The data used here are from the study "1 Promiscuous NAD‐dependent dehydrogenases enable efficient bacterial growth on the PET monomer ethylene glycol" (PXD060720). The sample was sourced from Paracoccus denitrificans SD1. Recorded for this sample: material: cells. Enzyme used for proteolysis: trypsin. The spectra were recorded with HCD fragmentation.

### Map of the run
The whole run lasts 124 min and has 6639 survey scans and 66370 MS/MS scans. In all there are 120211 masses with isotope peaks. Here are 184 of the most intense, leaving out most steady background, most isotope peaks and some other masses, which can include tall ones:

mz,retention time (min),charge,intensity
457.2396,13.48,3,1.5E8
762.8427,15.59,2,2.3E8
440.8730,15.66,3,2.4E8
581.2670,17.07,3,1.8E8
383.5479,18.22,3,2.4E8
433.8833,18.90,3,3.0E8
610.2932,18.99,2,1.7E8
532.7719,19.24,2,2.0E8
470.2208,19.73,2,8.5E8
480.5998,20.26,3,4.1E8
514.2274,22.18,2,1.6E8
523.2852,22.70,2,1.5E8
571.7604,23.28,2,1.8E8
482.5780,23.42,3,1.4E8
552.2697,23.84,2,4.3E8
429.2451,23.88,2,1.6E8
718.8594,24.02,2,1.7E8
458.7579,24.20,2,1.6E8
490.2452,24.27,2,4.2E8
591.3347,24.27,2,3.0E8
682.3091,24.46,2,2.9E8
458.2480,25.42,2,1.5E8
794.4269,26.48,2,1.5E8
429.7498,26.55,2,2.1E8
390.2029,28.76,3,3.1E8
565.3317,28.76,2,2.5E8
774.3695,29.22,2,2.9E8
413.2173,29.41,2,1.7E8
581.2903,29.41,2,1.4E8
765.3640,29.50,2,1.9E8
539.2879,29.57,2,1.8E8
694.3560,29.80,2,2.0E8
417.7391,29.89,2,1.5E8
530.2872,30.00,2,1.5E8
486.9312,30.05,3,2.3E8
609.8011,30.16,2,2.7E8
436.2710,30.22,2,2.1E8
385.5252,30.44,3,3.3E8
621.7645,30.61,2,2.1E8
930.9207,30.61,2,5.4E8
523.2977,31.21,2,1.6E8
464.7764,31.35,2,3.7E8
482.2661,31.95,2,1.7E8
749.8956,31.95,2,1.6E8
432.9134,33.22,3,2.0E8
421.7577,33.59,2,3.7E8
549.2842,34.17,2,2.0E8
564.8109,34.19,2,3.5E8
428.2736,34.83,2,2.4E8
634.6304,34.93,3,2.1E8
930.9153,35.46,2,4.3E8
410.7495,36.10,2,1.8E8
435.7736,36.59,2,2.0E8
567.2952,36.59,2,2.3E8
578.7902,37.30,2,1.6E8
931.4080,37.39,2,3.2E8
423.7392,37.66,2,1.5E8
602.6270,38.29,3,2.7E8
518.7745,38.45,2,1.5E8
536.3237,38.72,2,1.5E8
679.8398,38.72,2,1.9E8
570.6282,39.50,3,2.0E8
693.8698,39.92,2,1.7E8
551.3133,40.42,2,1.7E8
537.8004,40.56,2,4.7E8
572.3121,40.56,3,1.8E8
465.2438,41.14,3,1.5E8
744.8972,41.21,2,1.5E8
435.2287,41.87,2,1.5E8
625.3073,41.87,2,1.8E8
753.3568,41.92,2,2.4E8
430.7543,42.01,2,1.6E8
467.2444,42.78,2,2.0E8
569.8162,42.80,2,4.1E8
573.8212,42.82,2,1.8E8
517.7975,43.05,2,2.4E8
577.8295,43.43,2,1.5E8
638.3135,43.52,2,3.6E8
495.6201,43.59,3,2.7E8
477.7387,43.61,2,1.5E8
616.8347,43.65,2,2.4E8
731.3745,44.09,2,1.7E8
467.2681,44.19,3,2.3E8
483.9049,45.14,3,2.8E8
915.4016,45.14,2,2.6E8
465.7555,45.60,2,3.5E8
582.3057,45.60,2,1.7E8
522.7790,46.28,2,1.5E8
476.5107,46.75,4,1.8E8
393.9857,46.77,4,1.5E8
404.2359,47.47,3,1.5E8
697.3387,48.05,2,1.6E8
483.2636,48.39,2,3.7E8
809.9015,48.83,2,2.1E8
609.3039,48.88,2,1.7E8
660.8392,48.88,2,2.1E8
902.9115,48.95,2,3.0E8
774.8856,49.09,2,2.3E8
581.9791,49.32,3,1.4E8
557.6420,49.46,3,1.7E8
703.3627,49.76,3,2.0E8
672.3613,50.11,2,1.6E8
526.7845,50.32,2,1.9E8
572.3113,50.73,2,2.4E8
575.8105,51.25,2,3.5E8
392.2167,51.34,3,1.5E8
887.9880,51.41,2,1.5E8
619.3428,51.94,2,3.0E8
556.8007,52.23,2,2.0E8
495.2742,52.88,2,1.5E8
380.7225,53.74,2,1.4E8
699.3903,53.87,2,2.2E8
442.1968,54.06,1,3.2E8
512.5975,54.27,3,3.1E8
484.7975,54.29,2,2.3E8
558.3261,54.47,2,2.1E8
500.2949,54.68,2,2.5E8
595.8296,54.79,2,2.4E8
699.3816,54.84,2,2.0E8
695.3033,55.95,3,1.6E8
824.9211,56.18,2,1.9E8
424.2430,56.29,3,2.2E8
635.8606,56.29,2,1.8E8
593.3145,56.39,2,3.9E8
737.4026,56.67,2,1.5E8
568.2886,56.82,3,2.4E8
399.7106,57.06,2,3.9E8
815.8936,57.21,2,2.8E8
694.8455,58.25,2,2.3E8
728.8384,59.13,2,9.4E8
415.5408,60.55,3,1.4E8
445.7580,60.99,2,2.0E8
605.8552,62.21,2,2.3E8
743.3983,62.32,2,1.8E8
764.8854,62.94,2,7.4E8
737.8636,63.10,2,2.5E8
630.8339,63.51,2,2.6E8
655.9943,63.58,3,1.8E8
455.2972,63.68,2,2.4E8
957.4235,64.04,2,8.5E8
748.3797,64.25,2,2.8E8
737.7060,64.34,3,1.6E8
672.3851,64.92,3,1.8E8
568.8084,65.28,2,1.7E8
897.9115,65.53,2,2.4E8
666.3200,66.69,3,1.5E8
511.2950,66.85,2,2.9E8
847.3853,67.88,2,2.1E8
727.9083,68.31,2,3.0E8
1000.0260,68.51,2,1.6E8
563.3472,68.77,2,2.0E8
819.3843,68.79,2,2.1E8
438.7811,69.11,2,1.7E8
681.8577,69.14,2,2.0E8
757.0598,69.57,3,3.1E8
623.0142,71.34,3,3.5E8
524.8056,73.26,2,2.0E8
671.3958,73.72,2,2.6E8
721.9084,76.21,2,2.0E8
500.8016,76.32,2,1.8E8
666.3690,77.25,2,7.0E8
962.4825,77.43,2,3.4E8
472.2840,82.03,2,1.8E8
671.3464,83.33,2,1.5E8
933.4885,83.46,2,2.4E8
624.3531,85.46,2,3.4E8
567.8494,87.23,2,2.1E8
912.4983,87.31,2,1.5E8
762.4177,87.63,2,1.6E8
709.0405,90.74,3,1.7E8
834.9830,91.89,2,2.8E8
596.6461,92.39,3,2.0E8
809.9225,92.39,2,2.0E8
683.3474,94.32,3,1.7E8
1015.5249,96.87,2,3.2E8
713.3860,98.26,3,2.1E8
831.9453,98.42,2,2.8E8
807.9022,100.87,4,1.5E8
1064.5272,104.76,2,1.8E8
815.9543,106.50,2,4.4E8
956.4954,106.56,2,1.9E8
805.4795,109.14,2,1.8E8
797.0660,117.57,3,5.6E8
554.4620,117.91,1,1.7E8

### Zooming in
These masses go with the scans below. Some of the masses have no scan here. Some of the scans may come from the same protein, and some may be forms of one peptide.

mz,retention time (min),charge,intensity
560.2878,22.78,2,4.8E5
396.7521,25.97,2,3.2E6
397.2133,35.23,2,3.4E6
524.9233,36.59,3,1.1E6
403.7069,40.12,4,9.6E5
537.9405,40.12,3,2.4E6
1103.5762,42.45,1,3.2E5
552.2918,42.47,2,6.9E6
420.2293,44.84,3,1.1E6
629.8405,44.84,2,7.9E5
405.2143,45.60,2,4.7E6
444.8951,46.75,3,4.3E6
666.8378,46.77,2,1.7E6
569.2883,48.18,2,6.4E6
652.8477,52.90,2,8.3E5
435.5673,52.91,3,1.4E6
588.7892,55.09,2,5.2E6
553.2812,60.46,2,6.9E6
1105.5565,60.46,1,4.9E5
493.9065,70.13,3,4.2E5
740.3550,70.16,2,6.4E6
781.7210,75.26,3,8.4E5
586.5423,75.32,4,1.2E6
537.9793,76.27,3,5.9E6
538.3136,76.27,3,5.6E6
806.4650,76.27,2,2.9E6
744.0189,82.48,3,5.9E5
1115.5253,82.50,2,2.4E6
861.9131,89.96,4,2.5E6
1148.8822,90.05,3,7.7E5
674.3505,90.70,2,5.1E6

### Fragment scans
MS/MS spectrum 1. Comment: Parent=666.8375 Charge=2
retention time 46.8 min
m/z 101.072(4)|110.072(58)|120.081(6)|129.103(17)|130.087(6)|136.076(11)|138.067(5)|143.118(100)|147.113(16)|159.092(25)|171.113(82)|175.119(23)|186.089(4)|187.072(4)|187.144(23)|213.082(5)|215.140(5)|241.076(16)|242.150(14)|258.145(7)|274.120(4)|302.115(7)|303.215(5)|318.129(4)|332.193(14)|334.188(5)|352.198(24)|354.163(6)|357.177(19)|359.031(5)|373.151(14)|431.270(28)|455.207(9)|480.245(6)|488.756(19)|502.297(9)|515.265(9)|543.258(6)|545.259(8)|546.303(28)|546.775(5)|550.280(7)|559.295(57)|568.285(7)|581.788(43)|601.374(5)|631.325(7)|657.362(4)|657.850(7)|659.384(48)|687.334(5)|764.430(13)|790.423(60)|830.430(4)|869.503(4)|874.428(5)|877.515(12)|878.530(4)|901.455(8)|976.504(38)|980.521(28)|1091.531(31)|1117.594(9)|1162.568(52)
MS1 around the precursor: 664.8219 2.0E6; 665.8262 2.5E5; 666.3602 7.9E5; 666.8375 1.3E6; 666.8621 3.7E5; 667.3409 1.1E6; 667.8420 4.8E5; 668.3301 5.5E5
Ions assigned:
mz,ion
175.119,y1
303.215,y2
431.270,y3
546.303,y4
659.384,y5
790.423,y6
976.504,y7
488.756,y7++
1091.531,y8
1162.568,y9
581.788,y9++
631.325,y10++
171.113,b2
242.150,b3
357.177,b4
543.258,b5
480.245,y7-NH3++
143.118,a2
515.265,a5
187.072,int. AD
274.120,int. DW-CO
302.115,int. DW
318.129,int. WM
373.151,int. ADW
101.072,immonium Q
159.092,immonium W
Peptide call: AVADWMLDQKR, confident, 99%
Source protein: Pyruvate carboxylase (Pden_4144, A1B9L4)

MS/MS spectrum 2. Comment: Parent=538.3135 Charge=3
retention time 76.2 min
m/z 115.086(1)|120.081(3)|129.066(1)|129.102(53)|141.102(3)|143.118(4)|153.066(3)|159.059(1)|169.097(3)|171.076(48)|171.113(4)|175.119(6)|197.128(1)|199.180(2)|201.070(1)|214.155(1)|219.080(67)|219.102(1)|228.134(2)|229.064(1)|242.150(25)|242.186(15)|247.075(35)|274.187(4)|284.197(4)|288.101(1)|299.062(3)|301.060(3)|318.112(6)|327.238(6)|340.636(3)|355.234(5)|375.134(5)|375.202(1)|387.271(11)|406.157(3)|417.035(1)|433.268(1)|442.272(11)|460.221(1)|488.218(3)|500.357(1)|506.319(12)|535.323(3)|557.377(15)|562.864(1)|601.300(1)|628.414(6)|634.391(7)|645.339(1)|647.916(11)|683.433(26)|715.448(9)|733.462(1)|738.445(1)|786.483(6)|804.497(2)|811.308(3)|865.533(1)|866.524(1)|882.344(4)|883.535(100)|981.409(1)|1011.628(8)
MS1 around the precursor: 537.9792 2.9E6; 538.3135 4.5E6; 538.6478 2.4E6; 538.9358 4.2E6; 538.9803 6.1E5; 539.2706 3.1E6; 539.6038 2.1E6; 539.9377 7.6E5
Ions assigned:
mz,ion
175.119,y1
274.187,y2
387.271,y3
500.357,y4
557.377,y5
628.414,y6
715.448,y7
786.483,y8
883.535,y9
442.272,y9++
1011.628,y10
506.319,y10++
562.864,y11++
647.916,y13++
683.433,y14++
247.075,b2
318.112,b3
375.134,b4
488.218,b5
601.300,b6
865.533,y9-H2O
433.268,y9-H2O++
229.064,b2-H2O
219.080,a2
460.221,a5
129.066,int. AG
141.102,int. PA-CO
143.118,int. GL-CO
169.097,int. PA
171.113,int. GL
242.150,int. AGL
242.186,int. LK
284.197,int. GLL
355.234,int. AGLL
Peptide call: DMAGLLKPASAGILVR at M+1, confident, 99%
Source protein: Pyruvate carboxylase (Pden_4144, A1B9L4)

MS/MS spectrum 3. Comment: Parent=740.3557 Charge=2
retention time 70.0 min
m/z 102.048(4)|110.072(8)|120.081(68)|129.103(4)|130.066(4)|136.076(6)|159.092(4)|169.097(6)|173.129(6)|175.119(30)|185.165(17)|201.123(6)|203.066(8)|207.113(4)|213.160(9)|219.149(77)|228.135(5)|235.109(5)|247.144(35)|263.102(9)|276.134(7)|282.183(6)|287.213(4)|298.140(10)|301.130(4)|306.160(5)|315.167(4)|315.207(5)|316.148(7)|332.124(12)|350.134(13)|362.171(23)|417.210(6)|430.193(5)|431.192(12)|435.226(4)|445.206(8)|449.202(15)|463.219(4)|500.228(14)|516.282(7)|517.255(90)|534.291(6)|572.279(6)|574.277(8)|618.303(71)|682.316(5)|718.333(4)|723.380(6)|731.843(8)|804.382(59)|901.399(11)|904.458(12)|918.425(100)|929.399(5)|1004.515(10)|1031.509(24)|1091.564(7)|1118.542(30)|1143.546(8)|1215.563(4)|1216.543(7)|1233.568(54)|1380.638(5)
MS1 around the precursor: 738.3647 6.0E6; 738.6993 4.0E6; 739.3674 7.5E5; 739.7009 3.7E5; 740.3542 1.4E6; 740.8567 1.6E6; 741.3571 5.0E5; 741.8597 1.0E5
Ions assigned:
mz,ion
175.119,y1
306.160,y2
517.255,y4
618.303,y5
804.382,y6
918.425,y7
1031.509,y8
1118.542,y9
1233.568,y10
1380.638,y11
247.144,b2
362.171,b3
449.202,b4
500.228,y4-NH3
901.399,y7-NH3
1215.563,y10-H2O
1216.543,y10-NH3
431.192,b4-H2O
219.149,a2
731.843,precursor-NH3++
173.129,int. SL-CO
201.123,int. SL
203.066,int. DS
228.135,int. LN
235.109,int. FD-CO
263.102,int. FD
298.140,int. DSL-H2O
301.130,int. NW
315.167,int. SLN
316.148,int. DSL
332.124,int. FDS-H2O
350.134,int. FDS
430.193,int. DSLN
463.219,int. FDSL
120.081,immonium F
159.092,immonium W
Peptide call: VFDSLNWTPNMR, confident, 99%
Source protein: Pyruvate carboxylase (Pden_4144, A1B9L4)

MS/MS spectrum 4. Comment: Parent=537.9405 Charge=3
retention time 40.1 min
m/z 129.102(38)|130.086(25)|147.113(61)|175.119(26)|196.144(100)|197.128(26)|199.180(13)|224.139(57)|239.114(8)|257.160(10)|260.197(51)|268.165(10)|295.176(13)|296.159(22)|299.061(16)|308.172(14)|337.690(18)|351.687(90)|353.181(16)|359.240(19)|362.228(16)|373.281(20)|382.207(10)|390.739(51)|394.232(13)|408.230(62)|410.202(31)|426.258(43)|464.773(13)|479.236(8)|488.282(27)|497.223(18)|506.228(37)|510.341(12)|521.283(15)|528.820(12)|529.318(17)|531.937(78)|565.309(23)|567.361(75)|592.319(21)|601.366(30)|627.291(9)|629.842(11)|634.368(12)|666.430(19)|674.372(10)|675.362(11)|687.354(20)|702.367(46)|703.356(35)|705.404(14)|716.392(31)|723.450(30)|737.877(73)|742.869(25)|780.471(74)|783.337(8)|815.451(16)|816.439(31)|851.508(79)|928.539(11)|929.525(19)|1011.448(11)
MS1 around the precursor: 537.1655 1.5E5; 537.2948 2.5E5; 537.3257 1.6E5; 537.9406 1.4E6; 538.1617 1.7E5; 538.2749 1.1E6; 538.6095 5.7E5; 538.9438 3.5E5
Ions assigned:
mz,ion
175.119,y1
359.240,y3
488.282,y4
601.366,y5
716.392,y6
629.842,y11++
687.354,y12++
737.877,y13++
239.114,b2
783.337,b7
1011.448,b9
506.228,b9++
627.291,b11++
497.223,b9-H2O++
531.937,precursor-H2O+++
Peptide call: HTDRDTGLDIEAIR, confident, 99%
Source protein: Pyruvate carboxylase (Pden_4144, A1B9L4)

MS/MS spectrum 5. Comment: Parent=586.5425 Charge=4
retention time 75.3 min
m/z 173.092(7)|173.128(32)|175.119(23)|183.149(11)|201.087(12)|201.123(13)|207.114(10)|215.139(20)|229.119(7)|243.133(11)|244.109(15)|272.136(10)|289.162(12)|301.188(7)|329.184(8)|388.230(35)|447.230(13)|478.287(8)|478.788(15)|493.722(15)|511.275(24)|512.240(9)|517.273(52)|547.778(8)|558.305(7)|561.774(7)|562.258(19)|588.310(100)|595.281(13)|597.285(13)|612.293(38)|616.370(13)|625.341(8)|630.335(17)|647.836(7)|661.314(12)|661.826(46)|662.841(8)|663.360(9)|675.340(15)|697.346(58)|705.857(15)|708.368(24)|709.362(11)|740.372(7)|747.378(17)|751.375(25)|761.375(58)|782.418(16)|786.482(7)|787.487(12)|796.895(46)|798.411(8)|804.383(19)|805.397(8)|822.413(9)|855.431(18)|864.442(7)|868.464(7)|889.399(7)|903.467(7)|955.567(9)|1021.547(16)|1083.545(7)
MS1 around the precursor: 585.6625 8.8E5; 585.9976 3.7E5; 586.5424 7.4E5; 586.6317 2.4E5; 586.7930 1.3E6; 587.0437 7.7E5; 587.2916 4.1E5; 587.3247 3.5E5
Ions assigned:
mz,ion
175.119,y1
289.162,y2
388.230,y3
517.273,y4
588.310,y5
751.375,y6
822.413,y7
201.123,b2
547.778,b9++
612.293,b10++
661.826,b11++
697.346,b12++
761.375,b13++
796.895,b14++
272.136,y2-NH3
597.285,b6-H2O
173.128,a2
173.092,int. AE-CO
201.087,int. AE
215.139,int. LE-CO
229.119,int. EV
243.133,int. LE
Peptide call: SLGLEDRWHEVAQAYAEVNR, confident, 99%
Source protein: Pyruvate carboxylase (Pden_4144, A1B9L4)

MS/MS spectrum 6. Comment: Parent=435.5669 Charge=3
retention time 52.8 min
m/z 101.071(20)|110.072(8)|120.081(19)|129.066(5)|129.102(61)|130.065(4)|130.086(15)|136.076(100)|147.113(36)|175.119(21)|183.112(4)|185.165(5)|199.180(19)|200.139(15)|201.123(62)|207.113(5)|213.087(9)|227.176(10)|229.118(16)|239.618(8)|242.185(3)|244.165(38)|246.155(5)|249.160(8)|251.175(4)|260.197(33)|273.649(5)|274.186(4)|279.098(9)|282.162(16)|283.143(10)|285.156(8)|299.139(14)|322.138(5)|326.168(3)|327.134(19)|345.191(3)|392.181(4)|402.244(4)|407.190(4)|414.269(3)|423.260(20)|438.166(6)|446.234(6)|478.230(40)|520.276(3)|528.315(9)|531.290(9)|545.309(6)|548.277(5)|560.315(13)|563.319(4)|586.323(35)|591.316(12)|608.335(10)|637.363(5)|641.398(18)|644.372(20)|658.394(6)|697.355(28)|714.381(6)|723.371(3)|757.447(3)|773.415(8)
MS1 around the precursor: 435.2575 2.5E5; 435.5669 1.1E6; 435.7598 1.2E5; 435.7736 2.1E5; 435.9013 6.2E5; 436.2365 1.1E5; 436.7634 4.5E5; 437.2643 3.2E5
Ions assigned:
mz,ion
147.113,y1
260.197,y2
423.260,y3
586.323,y4
714.381,y5
200.139,b2
478.230,b4
239.618,b4++
591.316,b5
129.102,y1-H2O
130.086,y1-NH3
242.185,y2-H2O
697.355,y5-NH3
183.112,b2-NH3
345.191,b3-H2O
563.319,a5
201.123,int. DL-CO
229.118,int. DL
279.098,int. YD
299.139,int. YY-CO
327.134,int. YY
392.181,int. YDL
407.190,int. KYD
520.276,int. KYDL
101.071,immonium Q
136.076,immonium Y
Peptide call: AKYDLQYYLK, confident, 99%
Source protein: Pyruvate carboxylase (Pden_4144, A1B9L4)

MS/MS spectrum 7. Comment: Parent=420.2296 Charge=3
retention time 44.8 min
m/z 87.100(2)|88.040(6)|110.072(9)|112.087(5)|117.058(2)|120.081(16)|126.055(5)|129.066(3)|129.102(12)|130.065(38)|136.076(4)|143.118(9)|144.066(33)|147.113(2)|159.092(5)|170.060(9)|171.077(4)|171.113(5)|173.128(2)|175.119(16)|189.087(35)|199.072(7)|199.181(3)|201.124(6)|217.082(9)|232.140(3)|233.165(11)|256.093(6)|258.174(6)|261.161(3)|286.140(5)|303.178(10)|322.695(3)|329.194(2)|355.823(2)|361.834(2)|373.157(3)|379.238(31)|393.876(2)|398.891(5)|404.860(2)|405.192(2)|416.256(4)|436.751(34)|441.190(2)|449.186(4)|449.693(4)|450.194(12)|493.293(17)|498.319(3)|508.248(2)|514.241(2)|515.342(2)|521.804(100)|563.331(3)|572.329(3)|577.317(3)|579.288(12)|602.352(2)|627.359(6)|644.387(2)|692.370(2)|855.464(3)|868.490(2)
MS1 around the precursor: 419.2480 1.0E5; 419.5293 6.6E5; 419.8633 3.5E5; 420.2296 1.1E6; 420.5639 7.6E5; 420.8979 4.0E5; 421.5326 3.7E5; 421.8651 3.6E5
Ions assigned:
mz,ion
175.119,y1
515.342,y4
258.174,y4++
644.387,y5
322.695,y5++
379.238,y6++
436.751,y7++
493.293,y8++
521.804,y9++
572.329,y10++
217.082,b2
498.319,y4-NH3
627.359,y5-NH3
855.464,y7-NH3
199.072,b2-H2O
256.093,b3-H2O
88.040,a1
189.087,a2
143.118,int. GL-CO
171.113,int. GL
286.140,int. GLD
112.087,immonium R-NH3
Peptide call: DTGLDIEAIRR, confident, 99%
Source protein: Pyruvate carboxylase (Pden_4144, A1B9L4)

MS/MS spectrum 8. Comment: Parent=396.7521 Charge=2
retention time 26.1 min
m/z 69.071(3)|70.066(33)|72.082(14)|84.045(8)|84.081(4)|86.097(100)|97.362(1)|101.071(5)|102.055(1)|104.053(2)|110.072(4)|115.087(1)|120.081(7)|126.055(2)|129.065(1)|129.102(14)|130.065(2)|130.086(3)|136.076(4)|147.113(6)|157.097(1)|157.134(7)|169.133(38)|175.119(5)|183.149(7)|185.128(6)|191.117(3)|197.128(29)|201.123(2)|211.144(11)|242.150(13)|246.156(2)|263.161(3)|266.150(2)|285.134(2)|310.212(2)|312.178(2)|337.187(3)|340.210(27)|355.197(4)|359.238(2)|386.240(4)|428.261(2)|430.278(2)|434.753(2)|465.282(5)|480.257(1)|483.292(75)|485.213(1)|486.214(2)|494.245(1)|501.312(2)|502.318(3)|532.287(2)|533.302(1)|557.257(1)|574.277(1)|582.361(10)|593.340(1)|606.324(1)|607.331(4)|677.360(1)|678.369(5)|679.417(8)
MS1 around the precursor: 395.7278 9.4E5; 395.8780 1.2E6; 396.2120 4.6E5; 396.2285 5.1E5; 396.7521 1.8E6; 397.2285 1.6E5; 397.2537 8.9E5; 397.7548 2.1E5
Ions assigned:
mz,ion
147.113,y1
386.240,y4
483.292,y5
242.150,y5++
582.361,y6
679.417,y7
340.210,y7++
211.144,b2
310.212,b3
129.102,y1-H2O
130.086,y1-NH3
201.123,y2-NH3
183.149,a2
169.133,int. PV-CO
197.128,int. PV
266.150,int. PPA
337.187,int. PPAA
70.066,immonium P
72.082,immonium V
84.081,immonium K-NH3
86.097,immonium L/I
Peptide call: IPVPPAAK, confident, 99%
Source protein: Pyruvate carboxylase (Pden_4144, A1B9L4)

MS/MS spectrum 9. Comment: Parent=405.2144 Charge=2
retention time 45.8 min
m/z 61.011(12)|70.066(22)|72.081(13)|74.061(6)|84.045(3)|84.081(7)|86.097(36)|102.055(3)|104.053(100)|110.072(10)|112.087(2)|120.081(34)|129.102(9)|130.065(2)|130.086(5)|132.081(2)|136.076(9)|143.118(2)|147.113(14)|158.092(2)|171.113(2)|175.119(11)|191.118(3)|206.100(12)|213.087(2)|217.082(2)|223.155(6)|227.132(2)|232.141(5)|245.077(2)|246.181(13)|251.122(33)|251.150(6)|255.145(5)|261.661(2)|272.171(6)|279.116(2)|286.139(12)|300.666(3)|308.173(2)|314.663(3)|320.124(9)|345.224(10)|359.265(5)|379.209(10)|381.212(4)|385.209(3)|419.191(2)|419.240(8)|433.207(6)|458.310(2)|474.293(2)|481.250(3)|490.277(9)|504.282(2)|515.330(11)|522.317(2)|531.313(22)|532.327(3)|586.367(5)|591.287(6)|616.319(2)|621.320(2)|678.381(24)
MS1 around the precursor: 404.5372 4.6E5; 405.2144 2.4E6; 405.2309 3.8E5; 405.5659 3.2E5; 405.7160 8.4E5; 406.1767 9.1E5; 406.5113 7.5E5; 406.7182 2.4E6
Ions assigned:
mz,ion
147.113,y1
246.181,y2
359.265,y3
474.293,y4
531.313,y5
678.381,y6
279.116,b2
129.102,y1-H2O
130.086,y1-NH3
251.122,a2
286.139,int. GDI
320.124,int. FGD
385.209,int. GDIV
433.207,int. FGDI
72.081,immonium V
84.081,immonium K-NH3
86.097,immonium L/I
104.053,immonium M
120.081,immonium F
Peptide call: MFGDIVK, confident, 99%
Source protein: Pyruvate carboxylase (Pden_4144, A1B9L4)

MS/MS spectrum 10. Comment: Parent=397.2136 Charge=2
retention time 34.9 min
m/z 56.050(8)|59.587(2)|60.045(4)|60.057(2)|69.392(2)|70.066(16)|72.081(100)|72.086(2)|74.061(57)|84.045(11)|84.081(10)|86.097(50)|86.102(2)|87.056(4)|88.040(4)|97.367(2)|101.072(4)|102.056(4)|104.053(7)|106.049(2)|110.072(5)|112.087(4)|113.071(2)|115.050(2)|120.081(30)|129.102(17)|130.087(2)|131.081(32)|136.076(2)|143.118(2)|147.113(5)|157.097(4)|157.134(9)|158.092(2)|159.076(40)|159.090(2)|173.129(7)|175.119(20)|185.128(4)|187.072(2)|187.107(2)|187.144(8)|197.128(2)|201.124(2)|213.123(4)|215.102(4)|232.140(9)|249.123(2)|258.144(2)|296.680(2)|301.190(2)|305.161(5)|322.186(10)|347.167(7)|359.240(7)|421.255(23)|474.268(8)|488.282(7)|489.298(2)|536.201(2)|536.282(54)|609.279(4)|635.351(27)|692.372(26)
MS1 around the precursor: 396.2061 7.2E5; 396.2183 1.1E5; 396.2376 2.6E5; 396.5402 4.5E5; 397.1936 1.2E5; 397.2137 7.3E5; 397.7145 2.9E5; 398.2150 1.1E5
Ions assigned:
mz,ion
175.119,y1
322.186,y2
421.255,y3
536.282,y4
635.351,y5
692.372,y6
159.076,b2
258.144,b3
158.092,y1-NH3
305.161,y2-NH3
74.061,a1
131.081,a2
129.102,int. GV-CO
157.097,int. GV
187.107,int. VD-CO
215.102,int. VD
72.081,immonium V
88.040,immonium D
112.087,immonium R-NH3
120.081,immonium F
Peptide call: TGVDVFR, confident, 99%
Source protein: Pyruvate carboxylase (Pden_4144, A1B9L4)

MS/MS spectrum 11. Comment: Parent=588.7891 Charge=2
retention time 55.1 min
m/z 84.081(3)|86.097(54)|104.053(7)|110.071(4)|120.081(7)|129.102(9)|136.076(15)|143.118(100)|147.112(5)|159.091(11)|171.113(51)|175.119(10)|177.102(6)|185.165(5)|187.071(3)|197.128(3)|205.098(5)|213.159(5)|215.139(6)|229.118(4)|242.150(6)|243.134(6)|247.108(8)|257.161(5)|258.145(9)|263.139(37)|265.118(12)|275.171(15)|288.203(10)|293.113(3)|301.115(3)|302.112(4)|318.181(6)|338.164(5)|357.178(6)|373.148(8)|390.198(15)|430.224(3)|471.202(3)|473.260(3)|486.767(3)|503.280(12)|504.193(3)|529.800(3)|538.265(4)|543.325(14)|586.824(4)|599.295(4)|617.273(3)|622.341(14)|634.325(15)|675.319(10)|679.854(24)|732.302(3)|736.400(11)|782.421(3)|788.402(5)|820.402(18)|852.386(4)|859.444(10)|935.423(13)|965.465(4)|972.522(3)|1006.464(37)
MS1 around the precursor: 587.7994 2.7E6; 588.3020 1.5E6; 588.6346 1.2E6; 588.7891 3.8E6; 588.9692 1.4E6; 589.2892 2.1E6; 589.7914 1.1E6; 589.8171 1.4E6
Against scan 1, this peptide measures about 156.10 Da lighter. Shared peaks include scan 1's b2, b3 and b4. Shifted by that mass: scan 1's y3 to 275.171 (y2 here), y4 to 390.198 (y3 here), y5 to 503.280 (y4 here), y6 to 634.325 (y5 here), y7 to 820.402 (y6 here).
Ions assigned:
mz,ion
147.112,y1
275.171,y2
390.198,y3
503.280,y4
634.325,y5
820.402,y6
935.423,y7
1006.464,y8
171.113,b2
242.150,b3
357.178,b4
129.102,y1-H2O
257.161,y2-H2O
258.145,y2-NH3
143.118,a2
187.071,int. AD
229.118,int. LD
302.112,int. DW
373.148,int. ADW
504.193,int. ADWM
84.081,immonium K-NH3
86.097,immonium L/I
104.053,immonium M
159.091,immonium W
Peptide call: AVADWMLDQK, confident, 99%
Source protein: Pyruvate carboxylase (Pden_4144, A1B9L4)

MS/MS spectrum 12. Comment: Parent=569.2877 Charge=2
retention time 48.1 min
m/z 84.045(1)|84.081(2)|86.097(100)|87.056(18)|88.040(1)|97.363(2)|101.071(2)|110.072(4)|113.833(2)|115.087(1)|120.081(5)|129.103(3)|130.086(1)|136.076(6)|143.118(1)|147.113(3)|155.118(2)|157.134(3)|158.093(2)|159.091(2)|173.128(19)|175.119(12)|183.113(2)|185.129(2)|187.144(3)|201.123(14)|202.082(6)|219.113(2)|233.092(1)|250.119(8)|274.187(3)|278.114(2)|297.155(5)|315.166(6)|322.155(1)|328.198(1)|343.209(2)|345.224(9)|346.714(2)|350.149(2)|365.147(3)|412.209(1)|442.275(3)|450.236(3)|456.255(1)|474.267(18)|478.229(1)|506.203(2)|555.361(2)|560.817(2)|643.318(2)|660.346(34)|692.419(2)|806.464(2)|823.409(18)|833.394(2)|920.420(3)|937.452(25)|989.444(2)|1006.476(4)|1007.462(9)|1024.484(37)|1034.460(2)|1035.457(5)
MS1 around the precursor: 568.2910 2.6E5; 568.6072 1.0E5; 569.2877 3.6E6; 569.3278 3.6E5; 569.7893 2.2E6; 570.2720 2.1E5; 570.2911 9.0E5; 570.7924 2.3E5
Ions assigned:
mz,ion
175.119,y1
274.187,y2
345.224,y3
474.267,y4
660.346,y5
823.409,y6
412.209,y6++
937.452,y7
1024.484,y8
201.123,b2
315.166,b3
478.229,b4
158.093,y1-NH3
328.198,y3-NH3
456.255,y4-H2O
643.318,y5-NH3
920.420,y7-NH3
1006.476,y8-H2O
1007.462,y8-NH3
183.113,b2-H2O
297.155,b3-H2O
173.128,a2
450.236,a4
202.082,int. SN
250.119,int. NY-CO
278.114,int. NY
322.155,int. YW-CO
350.149,int. YW
365.147,int. SNY
84.045,immonium E-H2O
86.097,immonium L/I
87.056,immonium N
136.076,immonium Y
159.091,immonium W
Peptide call: ISNYWEAVR, confident, 99%
Source protein: Pyruvate carboxylase (Pden_4144, A1B9L4)

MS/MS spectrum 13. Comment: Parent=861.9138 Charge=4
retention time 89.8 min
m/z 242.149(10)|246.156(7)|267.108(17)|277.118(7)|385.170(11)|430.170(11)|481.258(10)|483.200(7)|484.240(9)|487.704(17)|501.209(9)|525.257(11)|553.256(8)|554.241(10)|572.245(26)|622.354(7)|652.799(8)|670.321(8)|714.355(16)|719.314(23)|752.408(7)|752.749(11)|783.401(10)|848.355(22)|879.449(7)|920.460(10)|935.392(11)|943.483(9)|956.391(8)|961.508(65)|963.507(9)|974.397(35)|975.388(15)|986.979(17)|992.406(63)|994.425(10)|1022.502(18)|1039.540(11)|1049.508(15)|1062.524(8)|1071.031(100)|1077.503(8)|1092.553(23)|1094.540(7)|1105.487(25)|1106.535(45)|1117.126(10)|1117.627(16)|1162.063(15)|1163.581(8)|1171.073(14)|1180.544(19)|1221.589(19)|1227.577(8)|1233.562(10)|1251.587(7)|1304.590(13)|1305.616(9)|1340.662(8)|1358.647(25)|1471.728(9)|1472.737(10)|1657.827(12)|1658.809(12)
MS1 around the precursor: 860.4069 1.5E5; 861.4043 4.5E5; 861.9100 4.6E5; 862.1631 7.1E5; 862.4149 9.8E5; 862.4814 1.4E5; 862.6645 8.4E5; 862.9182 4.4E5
Ions assigned:
mz,ion
622.354,y5
961.508,y9
481.258,y9++
1092.553,y10
1221.589,y11
1358.647,y12
1471.728,y13
1657.827,y14
986.979,y17++
1022.502,y18++
1071.031,y19++
714.355,y19+++
1106.535,y20++
1472.737,y27++
267.108,b2
430.170,b3
501.209,b4
572.245,b5
719.314,b6
848.355,b7
935.392,b8
992.406,b9
1105.487,b10
553.256,b10++
1233.562,b11
1304.590,b12
652.799,b12++
1340.662,y12-H2O
1062.524,y19-NH3++
1162.063,y21-NH3++
483.200,b4-H2O
554.241,b5-H2O
974.397,b9-H2O
487.704,b9-H2O++
1077.503,a10
242.149,int. LQ
277.118,int. FE
385.170,int. PASE
484.240,int. PASEV
670.321,int. PASEVW
Peptide call: EHYAAFESGLQAPASEVWLHEMPGGQFTNLK, confident, 98%
Source protein: Pyruvate carboxylase (Pden_4144, A1B9L4)

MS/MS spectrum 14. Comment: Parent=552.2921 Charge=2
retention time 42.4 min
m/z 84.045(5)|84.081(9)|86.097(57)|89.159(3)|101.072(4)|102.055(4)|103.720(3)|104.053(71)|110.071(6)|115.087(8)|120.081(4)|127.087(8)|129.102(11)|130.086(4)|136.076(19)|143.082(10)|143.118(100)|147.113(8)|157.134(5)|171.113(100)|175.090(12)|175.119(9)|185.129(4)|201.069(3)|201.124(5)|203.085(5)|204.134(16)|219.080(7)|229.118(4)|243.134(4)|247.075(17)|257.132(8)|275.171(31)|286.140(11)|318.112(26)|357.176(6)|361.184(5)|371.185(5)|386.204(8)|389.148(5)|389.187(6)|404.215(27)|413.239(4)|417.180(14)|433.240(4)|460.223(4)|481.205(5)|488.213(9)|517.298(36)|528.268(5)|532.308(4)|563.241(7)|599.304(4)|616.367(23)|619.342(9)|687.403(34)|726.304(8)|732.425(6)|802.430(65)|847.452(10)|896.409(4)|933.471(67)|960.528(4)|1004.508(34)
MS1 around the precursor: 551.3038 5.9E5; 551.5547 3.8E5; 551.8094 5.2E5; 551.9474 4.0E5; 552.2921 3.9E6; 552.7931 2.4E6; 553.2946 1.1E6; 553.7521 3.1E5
Ions assigned:
mz,ion
147.113,y1
204.134,y2
275.171,y3
404.215,y4
517.298,y5
616.367,y6
687.403,y7
802.430,y8
933.471,y9
1004.508,y10
171.113,b2
417.180,b4
488.213,b5
129.102,y1-H2O
130.086,y1-NH3
386.204,y4-H2O
143.118,a2
389.187,a4
460.223,a5
175.090,int. AM-CO
203.085,int. AM
219.080,int. MD-CO
243.134,int. IE
247.075,int. MD
286.140,int. DAV
318.112,int. AMD
389.148,int. AMDA
413.239,int. AVIE
84.045,immonium E-H2O
84.081,immonium K-NH3
86.097,immonium L/I
102.055,immonium E
104.053,immonium M
Peptide call: VAMDAVIEAGK, confident, 99%
Source protein: Pyruvate carboxylase (Pden_4144, A1B9L4)
Probably co-isolated: AALNLSVAGASK (2+), giving b2 143.082, y5 433.240, y6 532.308, y7 619.342, y8 732.425

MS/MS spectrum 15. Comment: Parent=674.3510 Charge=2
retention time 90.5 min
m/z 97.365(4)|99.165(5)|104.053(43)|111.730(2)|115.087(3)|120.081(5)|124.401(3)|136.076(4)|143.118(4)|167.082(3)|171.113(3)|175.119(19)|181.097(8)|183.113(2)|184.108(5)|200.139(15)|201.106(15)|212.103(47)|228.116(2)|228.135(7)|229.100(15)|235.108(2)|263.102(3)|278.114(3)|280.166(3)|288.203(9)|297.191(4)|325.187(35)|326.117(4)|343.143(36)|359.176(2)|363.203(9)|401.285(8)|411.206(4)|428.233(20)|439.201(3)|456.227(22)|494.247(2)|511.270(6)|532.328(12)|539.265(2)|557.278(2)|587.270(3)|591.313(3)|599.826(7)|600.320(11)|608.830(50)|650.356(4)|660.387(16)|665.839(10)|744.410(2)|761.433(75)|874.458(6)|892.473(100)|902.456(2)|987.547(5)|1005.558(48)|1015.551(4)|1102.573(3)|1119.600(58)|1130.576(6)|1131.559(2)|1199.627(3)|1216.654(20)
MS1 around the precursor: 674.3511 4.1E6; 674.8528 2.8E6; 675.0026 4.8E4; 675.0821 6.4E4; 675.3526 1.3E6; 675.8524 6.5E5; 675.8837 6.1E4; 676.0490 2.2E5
Ions assigned:
mz,ion
175.119,y1
288.203,y2
401.285,y3
532.328,y4
660.387,y5
761.433,y6
892.473,y7
1005.558,y8
1119.600,y9
1216.654,y10
608.830,y10++
229.100,b2
343.143,b3
456.227,b4
587.270,b5
744.410,y6-NH3
874.458,y7-H2O
987.547,y8-H2O
1102.573,y9-NH3
1199.627,y10-NH3
599.826,y10-H2O++
600.320,y10-NH3++
326.117,b3-NH3
439.201,b4-NH3
201.106,a2
428.233,a4
665.839,precursor-NH3++
184.108,int. PN-CO
200.139,int. NL-CO
212.103,int. PN
228.135,int. NL
325.187,int. PNL
359.176,int. NLM
557.278,int. PNLMT
104.053,immonium M
Peptide call: MPNLMTQMLLR, confident, 99%
Source protein: Pyruvate carboxylase (Pden_4144, A1B9L4)

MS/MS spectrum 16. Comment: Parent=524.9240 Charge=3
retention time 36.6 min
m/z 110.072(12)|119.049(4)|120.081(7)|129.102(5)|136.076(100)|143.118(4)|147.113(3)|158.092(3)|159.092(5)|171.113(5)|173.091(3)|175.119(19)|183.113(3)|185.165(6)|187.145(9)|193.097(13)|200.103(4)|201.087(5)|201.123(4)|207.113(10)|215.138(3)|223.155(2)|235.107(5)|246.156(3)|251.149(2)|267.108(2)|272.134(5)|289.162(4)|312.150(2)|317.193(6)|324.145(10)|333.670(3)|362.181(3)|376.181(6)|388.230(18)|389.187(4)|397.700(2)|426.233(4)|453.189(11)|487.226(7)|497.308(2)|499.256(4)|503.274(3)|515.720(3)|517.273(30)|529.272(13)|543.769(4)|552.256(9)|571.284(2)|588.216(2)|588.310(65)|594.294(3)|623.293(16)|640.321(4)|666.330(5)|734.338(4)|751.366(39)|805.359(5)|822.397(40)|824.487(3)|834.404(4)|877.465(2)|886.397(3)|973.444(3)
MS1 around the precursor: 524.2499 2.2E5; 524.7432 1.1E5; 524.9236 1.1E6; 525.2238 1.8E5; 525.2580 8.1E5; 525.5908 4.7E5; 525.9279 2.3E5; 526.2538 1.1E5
Against scan 5, this peptide measures about 770.39 Da lighter. Shared peaks include scan 5's y1, y2, y3, y4 and y5. Shifted by that mass, divided by the ion's charge: scan 5's b12++ to 312.150 (b5++ here), b13++ to 376.181 (b6++ here).
Ions assigned:
mz,ion
175.119,y1
289.162,y2
388.230,y3
517.273,y4
588.310,y5
324.145,b2
453.189,b3
552.256,b4
623.293,b5
312.150,b5++
376.181,b6++
822.397,b7
158.092,y1-NH3
272.134,y2-NH3
571.284,y5-NH3
805.359,b7-NH3
143.118,int. VA-CO
171.113,int. VA
173.091,int. AE-CO
200.103,int. AQ
201.087,int. AE
207.113,int. AY-CO
235.107,int. AY
267.108,int. HE
110.072,immonium H
136.076,immonium Y
159.092,immonium W
Peptide call: WHEVAQAYAEVNR, confident, 99%
Source protein: Pyruvate carboxylase (Pden_4144, A1B9L4)

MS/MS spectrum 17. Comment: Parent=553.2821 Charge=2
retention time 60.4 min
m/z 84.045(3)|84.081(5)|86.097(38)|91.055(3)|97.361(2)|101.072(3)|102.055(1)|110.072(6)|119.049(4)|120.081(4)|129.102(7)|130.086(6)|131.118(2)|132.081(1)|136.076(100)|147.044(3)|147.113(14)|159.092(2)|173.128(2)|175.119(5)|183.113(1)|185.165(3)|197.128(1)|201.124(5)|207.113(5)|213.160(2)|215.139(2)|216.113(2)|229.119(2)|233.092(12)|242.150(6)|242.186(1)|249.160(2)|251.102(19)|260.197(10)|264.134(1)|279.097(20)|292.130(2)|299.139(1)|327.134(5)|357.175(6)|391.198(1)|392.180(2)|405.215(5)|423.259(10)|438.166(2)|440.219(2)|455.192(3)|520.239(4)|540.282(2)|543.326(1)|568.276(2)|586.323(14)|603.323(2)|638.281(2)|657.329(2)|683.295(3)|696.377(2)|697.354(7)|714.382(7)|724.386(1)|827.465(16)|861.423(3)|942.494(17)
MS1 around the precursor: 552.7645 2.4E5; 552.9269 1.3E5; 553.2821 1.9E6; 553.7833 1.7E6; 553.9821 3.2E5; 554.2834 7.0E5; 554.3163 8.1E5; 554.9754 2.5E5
Against scan 6, this peptide measures about 199.13 Da lighter. Shared peaks include that scan's y1, y2, y3, y4 and y5. Shifted by that mass: scan 6's b4 to 279.097 (b2 here), b5 to 392.180 (b3 here).
Ions assigned:
mz,ion
147.113,y1
260.197,y2
423.259,y3
586.323,y4
714.382,y5
827.465,y6
942.494,y7
279.097,b2
392.180,b3
520.239,b4
129.102,y1-H2O
130.086,y1-NH3
242.186,y2-H2O
697.354,y5-NH3
251.102,a2
201.124,int. DL-CO
229.119,int. DL
242.150,int. LQ
264.134,int. QY-CO
292.130,int. QY
299.139,int. YY-CO
327.134,int. YY
357.175,int. DLQ
405.215,int. LQY
440.219,int. YYL
455.192,int. QYY
568.276,int. LQYY
84.045,immonium Q-NH3
84.081,immonium K-NH3
86.097,immonium L/I
101.072,immonium Q
136.076,immonium Y
Peptide call: YDLQYYLK, confident, 99%
Source protein: Pyruvate carboxylase (Pden_4144, A1B9L4)

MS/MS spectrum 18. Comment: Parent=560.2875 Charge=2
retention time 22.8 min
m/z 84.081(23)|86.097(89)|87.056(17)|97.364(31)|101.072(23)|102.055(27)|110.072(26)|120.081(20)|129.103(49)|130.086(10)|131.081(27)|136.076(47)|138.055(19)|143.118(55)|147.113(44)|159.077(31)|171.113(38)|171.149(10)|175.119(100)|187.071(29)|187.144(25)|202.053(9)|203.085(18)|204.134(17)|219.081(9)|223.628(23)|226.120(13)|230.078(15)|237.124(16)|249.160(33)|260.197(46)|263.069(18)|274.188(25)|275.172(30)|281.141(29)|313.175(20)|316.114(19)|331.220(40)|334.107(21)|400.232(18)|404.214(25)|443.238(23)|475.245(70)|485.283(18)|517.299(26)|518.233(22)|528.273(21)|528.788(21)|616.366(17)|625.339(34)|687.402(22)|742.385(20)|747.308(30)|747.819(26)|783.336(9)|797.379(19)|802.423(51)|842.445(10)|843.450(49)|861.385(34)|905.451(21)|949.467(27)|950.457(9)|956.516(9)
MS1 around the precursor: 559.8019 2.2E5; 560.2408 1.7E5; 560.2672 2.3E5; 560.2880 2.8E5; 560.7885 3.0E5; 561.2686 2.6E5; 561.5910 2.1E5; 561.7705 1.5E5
Compared with scan 14, this peptide measures about 15.99 Da heavier. Shared peaks include that scan's b2, y1, y2, y3, y4, y5, y6 and y7. Moved by the same mass: that scan's y9 to 949.467.
Ions assigned:
mz,ion
147.113,y1
204.134,y2
275.172,y3
404.214,y4
517.299,y5
616.366,y6
687.402,y7
949.467,y9
171.113,b2
129.103,y1-H2O
130.086,y1-NH3
143.118,a2
334.107,int. AM[Oxidation]D
84.081,immonium K-NH3
86.097,immonium L/I
102.055,immonium E
Peptide call: VAM[Oxidation]DAVIEAGK, confident, 99%
Source protein: Pyruvate carboxylase (Pden_4144, A1B9L4)

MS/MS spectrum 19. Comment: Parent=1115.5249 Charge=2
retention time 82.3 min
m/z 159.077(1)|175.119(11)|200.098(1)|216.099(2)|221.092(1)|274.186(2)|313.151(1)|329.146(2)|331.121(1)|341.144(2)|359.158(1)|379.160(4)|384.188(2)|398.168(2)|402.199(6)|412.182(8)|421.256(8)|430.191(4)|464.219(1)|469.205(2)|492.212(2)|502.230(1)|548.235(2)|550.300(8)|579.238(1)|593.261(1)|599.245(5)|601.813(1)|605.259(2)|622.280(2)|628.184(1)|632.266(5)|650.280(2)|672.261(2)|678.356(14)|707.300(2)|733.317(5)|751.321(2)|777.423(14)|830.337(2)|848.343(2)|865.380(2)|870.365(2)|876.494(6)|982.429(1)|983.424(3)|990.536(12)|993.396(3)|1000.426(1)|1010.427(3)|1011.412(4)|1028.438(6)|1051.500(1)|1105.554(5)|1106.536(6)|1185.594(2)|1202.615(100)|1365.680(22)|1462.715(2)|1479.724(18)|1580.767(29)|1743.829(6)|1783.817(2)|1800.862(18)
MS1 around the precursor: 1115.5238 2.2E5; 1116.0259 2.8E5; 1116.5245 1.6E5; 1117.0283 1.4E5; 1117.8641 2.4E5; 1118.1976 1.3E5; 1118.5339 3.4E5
Ions assigned:
mz,ion
175.119,y1
274.186,y2
421.256,y3
550.300,y4
678.356,y5
777.423,y6
876.494,y7
990.536,y8
1105.554,y9
1202.615,y10
601.813,y10++
1365.680,y11
1479.724,y12
1580.767,y13
1743.829,y14
1800.862,y15
159.077,b2
331.121,b4
430.191,b5
650.280,b7
751.321,b8
865.380,b9
1028.438,b10
1185.594,y10-NH3
1462.715,y12-NH3
1783.817,y15-NH3
412.182,b5-H2O
469.205,b6-H2O
632.266,b7-H2O
733.317,b8-H2O
848.343,b9-NH3
1010.427,b10-H2O
1011.412,b10-NH3
402.199,a5
622.280,a7
1106.536,precursor-H2O++
216.099,int. TN
221.092,int. GY
329.146,int. DNV
359.158,int. SN[Deamidated]GV
379.160,int. YTN
Peptide call: ASN[Deamidated]GVGYTNYPDNVVQEFVR, fairly confident, 95%
Source protein: Pyruvate carboxylase (Pden_4144, A1B9L4)

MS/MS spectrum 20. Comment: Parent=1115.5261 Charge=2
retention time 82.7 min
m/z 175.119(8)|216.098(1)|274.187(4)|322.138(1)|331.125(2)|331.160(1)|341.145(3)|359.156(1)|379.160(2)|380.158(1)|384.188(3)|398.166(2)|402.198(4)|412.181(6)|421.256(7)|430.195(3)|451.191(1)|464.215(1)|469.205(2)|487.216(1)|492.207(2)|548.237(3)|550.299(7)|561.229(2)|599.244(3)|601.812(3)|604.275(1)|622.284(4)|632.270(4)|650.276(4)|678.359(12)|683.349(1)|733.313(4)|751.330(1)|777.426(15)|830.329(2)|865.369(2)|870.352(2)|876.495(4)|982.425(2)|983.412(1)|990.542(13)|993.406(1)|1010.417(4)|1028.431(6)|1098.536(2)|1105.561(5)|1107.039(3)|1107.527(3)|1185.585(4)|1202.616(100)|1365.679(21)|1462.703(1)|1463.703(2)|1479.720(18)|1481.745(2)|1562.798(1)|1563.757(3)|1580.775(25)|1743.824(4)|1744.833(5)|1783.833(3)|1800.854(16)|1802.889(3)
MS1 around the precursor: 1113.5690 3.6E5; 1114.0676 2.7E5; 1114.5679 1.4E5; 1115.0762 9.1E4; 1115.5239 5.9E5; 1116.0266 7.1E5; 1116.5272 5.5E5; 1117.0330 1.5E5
The same precursor as scan 19 and at about the same time. Recurring here: scan 19's y9, y10, y10++, y11, y12, y13, y14 and y15.
Ions assigned:
mz,ion
175.119,y1
274.187,y2
421.256,y3
550.299,y4
678.359,y5
777.426,y6
876.495,y7
990.542,y8
1105.561,y9
1202.616,y10
601.812,y10++
1365.679,y11
683.349,y11++
1479.720,y12
1580.775,y13
1743.824,y14
1800.854,y15
331.125,b4
430.195,b5
487.216,b6
650.276,b7
751.330,b8
865.369,b9
1028.431,b10
1185.585,y10-NH3
1462.703,y12-NH3
1563.757,y13-NH3
1783.833,y15-NH3
412.181,b5-H2O
469.205,b6-H2O
632.270,b7-H2O
733.313,b8-H2O
1010.417,b10-H2O
402.198,a5
622.284,a7
216.098,int. TN
322.138,int. GYT
359.156,int. SN[Deamidated]GV
379.160,int. YTN
1463.703,y12-NH3 iso1
1744.833,y14 iso1
Peptide call: ASN[Deamidated]GVGYTNYPDNVVQEFVR, fairly confident, 95%
Source protein: Pyruvate carboxylase (Pden_4144, A1B9L4)

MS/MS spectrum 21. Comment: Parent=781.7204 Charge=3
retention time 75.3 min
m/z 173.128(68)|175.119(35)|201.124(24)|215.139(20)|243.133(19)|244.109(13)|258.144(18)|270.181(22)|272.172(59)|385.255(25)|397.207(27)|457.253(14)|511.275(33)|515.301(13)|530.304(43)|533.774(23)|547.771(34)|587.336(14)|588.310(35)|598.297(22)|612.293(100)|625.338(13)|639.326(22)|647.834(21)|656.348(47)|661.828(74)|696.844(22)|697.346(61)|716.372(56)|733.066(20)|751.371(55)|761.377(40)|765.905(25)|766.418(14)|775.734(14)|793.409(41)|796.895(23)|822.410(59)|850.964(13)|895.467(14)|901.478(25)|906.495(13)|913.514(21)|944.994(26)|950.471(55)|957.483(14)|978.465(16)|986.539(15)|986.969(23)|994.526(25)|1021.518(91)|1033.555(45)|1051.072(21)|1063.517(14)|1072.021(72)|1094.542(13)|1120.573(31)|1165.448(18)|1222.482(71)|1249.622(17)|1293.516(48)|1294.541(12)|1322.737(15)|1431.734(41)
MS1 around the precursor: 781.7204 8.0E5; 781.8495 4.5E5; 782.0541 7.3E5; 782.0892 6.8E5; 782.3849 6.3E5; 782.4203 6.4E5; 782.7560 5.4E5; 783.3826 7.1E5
The same neutral mass as scan 5, in a different charge state and at about the same time. Recurring here: scan 5's b11++, b12++, b13++, b14++, y1, y5, y6 and y7.
Ions assigned:
mz,ion
175.119,y1
588.310,y5
751.371,y6
822.410,y7
950.471,y8
1021.518,y9
1120.573,y10
1249.622,y11
986.969,y16++
1072.021,y18++
201.124,b2
258.144,b3
957.483,b8
1094.542,b9
547.771,b9++
612.293,b10++
661.828,b11++
697.346,b12++
761.377,b13++
796.895,b14++
978.465,b17++
1063.517,y18-NH3++
173.128,a2
215.139,int. LE-CO
243.133,int. LE
Peptide call: SLGLEDRWHEVAQAYAEVNR, confident, 99%
Source protein: Pyruvate carboxylase (Pden_4144, A1B9L4)
Probably co-isolated: FPQGLTAVVPEAEVIHGAAPGAGR (3+), giving y5 457.253, y8 656.348, y9 793.409, y10 906.495, b9 913.514, y15 1431.734

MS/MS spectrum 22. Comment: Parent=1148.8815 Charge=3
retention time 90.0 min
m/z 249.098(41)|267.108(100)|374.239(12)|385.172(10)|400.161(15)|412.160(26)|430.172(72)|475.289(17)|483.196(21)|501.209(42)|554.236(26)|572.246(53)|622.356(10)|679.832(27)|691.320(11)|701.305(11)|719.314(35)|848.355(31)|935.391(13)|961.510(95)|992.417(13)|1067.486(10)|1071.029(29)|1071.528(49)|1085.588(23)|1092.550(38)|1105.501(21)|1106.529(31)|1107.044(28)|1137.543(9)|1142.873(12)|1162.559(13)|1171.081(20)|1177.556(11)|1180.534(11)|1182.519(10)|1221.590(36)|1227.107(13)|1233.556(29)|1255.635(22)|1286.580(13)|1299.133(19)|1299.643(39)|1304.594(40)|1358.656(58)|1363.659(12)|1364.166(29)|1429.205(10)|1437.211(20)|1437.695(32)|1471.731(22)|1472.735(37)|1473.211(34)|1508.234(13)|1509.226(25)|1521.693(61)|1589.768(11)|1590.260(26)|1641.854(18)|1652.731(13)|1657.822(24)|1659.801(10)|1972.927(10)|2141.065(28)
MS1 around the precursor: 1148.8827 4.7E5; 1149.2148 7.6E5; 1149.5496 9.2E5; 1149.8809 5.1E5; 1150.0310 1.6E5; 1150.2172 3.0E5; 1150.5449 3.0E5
Same neutral mass as scan 13, at another charge and at about the same time. Shared peaks include that scan's y10, y11, y12, y13, y14, y19++, y20++ and y27++.
Ions assigned:
mz,ion
374.239,y3
475.289,y4
622.356,y5
961.510,y9
1092.550,y10
1221.590,y11
1358.656,y12
679.832,y12++
1471.731,y13
1657.822,y14
1972.927,y17
2141.065,y19
1071.029,y19++
1106.529,y20++
1227.107,y22++
1255.635,y23++
1299.133,y24++
1363.659,y25++
1437.211,y26++
1472.735,y27++
1508.234,y28++
1589.768,y29++
267.108,b2
430.172,b3
501.209,b4
572.246,b5
719.314,b6
848.355,b7
935.391,b8
992.417,b9
1105.501,b10
1233.556,b11
1304.594,b12
249.098,b2-H2O
412.160,b3-H2O
483.196,b4-H2O
554.236,b5-H2O
701.305,b6-H2O
1286.580,b12-H2O
691.320,a6
1142.873,precursor-H2O+++
385.172,int. PASE
1071.528,y19++ iso1
1299.643,y24++ iso1
1364.166,y25++ iso1
1590.260,y29++ iso1
Peptide call: EHYAAFESGLQAPASEVWLHEMPGGQFTNLK, confident, 99%
Source protein: Pyruvate carboxylase (Pden_4144, A1B9L4)

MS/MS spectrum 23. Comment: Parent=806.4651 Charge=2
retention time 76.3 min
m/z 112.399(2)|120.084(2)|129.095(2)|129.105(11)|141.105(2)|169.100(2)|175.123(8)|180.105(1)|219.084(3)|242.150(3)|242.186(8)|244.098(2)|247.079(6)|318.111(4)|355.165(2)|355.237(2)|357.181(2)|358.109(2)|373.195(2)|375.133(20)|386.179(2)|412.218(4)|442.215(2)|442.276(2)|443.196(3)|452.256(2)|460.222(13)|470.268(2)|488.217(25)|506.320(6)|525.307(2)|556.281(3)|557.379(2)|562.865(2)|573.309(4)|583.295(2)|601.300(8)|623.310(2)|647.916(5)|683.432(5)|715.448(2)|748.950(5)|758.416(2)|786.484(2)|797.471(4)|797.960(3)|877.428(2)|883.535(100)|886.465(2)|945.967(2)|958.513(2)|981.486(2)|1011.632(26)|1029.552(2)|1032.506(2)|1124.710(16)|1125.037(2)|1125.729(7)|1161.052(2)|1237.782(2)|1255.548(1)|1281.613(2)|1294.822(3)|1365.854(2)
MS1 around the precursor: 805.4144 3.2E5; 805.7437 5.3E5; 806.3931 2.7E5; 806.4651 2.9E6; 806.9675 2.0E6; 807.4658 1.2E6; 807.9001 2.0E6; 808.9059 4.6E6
Ions assigned:
mz,ion
557.379,y5
715.448,y7
786.484,y8
883.535,y9
442.276,y9++
1011.632,y10
506.320,y10++
1124.710,y11
562.865,y11++
1237.782,y12
1294.822,y13
647.916,y13++
1365.854,y14
683.432,y14++
748.950,y15++
247.079,b2
318.111,b3
375.133,b4
488.217,b5
601.300,b6
583.295,b6-H2O
460.222,a5
573.309,a6
797.471,precursor-H2O++
797.960,precursor-NH3++
242.150,int. AGL
242.186,int. LK
355.237,int. AGLL
Peptide call: DMAGLLKPASAGILVR, confident, 99%
Source protein: Pyruvate carboxylase (Pden_4144, A1B9L4)

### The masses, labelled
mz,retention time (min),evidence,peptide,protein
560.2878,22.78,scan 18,VAM[Oxidation]DAVIEAGK,Pyruvate carboxylase (A1B9L4)
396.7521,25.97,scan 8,IPVPPAAK,Pyruvate carboxylase (A1B9L4)
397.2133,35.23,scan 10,TGVDVFR,Pyruvate carboxylase (A1B9L4)
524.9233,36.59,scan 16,WHEVAQAYAEVNR,Pyruvate carboxylase (A1B9L4)
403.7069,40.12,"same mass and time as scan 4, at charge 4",HTDRDTGLDIEAIR,Pyruvate carboxylase (A1B9L4)
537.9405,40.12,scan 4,HTDRDTGLDIEAIR,Pyruvate carboxylase (A1B9L4)
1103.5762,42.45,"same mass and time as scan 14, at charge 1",VAMDAVIEAGK,Pyruvate carboxylase (A1B9L4)
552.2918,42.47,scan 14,VAMDAVIEAGK,Pyruvate carboxylase (A1B9L4)
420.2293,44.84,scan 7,DTGLDIEAIRR,Pyruvate carboxylase (A1B9L4)
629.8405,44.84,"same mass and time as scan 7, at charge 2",DTGLDIEAIRR,Pyruvate carboxylase (A1B9L4)
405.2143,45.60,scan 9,MFGDIVK,Pyruvate carboxylase (A1B9L4)
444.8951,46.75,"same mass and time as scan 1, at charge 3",AVADWMLDQKR,Pyruvate carboxylase (A1B9L4)
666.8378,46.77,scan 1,AVADWMLDQKR,Pyruvate carboxylase (A1B9L4)
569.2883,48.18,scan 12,ISNYWEAVR,Pyruvate carboxylase (A1B9L4)
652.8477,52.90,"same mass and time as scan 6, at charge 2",AKYDLQYYLK,Pyruvate carboxylase (A1B9L4)
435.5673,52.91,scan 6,AKYDLQYYLK,Pyruvate carboxylase (A1B9L4)
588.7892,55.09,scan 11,AVADWMLDQK,Pyruvate carboxylase (A1B9L4)
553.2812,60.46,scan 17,YDLQYYLK,Pyruvate carboxylase (A1B9L4)
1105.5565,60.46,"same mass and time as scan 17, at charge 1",YDLQYYLK,Pyruvate carboxylase (A1B9L4)
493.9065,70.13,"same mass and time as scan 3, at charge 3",VFDSLNWTPNMR,Pyruvate carboxylase (A1B9L4)
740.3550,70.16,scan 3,VFDSLNWTPNMR,Pyruvate carboxylase (A1B9L4)
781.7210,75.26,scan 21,SLGLEDRWHEVAQAYAEVNR,Pyruvate carboxylase (A1B9L4)
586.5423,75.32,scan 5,SLGLEDRWHEVAQAYAEVNR,Pyruvate carboxylase (A1B9L4)
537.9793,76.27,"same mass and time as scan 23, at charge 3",DMAGLLKPASAGILVR,Pyruvate carboxylase (A1B9L4)
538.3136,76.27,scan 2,DMAGLLKPASAGILVR at M+1,Pyruvate carboxylase (A1B9L4)
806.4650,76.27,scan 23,DMAGLLKPASAGILVR,Pyruvate carboxylase (A1B9L4)
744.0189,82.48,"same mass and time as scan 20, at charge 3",ASN[Deamidated]GVGYTNYPDNVVQEFVR,Pyruvate carboxylase (A1B9L4)
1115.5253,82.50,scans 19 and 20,ASN[Deamidated]GVGYTNYPDNVVQEFVR,Pyruvate carboxylase (A1B9L4)
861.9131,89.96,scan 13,EHYAAFESGLQAPASEVWLHEMPGGQFTNLK,Pyruvate carboxylase (A1B9L4)
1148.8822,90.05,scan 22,EHYAAFESGLQAPASEVWLHEMPGGQFTNLK,Pyruvate carboxylase (A1B9L4)
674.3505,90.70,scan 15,MPNLMTQMLLR,Pyruvate carboxylase (A1B9L4)

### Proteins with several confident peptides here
- Scans 1, 2, 3, 4, 5, 6, 7, 8, 9, 10, 11, 12, 13, 14, 15, 16, 17, 18, 19, 20, 21, 22 and 23: 18 peptides of Pyruvate carboxylase (Pden_4144, A1B9L4). These scans cover residues 495-502, 520-530, 602-632, 637-666, 684-693, 710-725, 786-840 and 845-871 of its 1144 residues.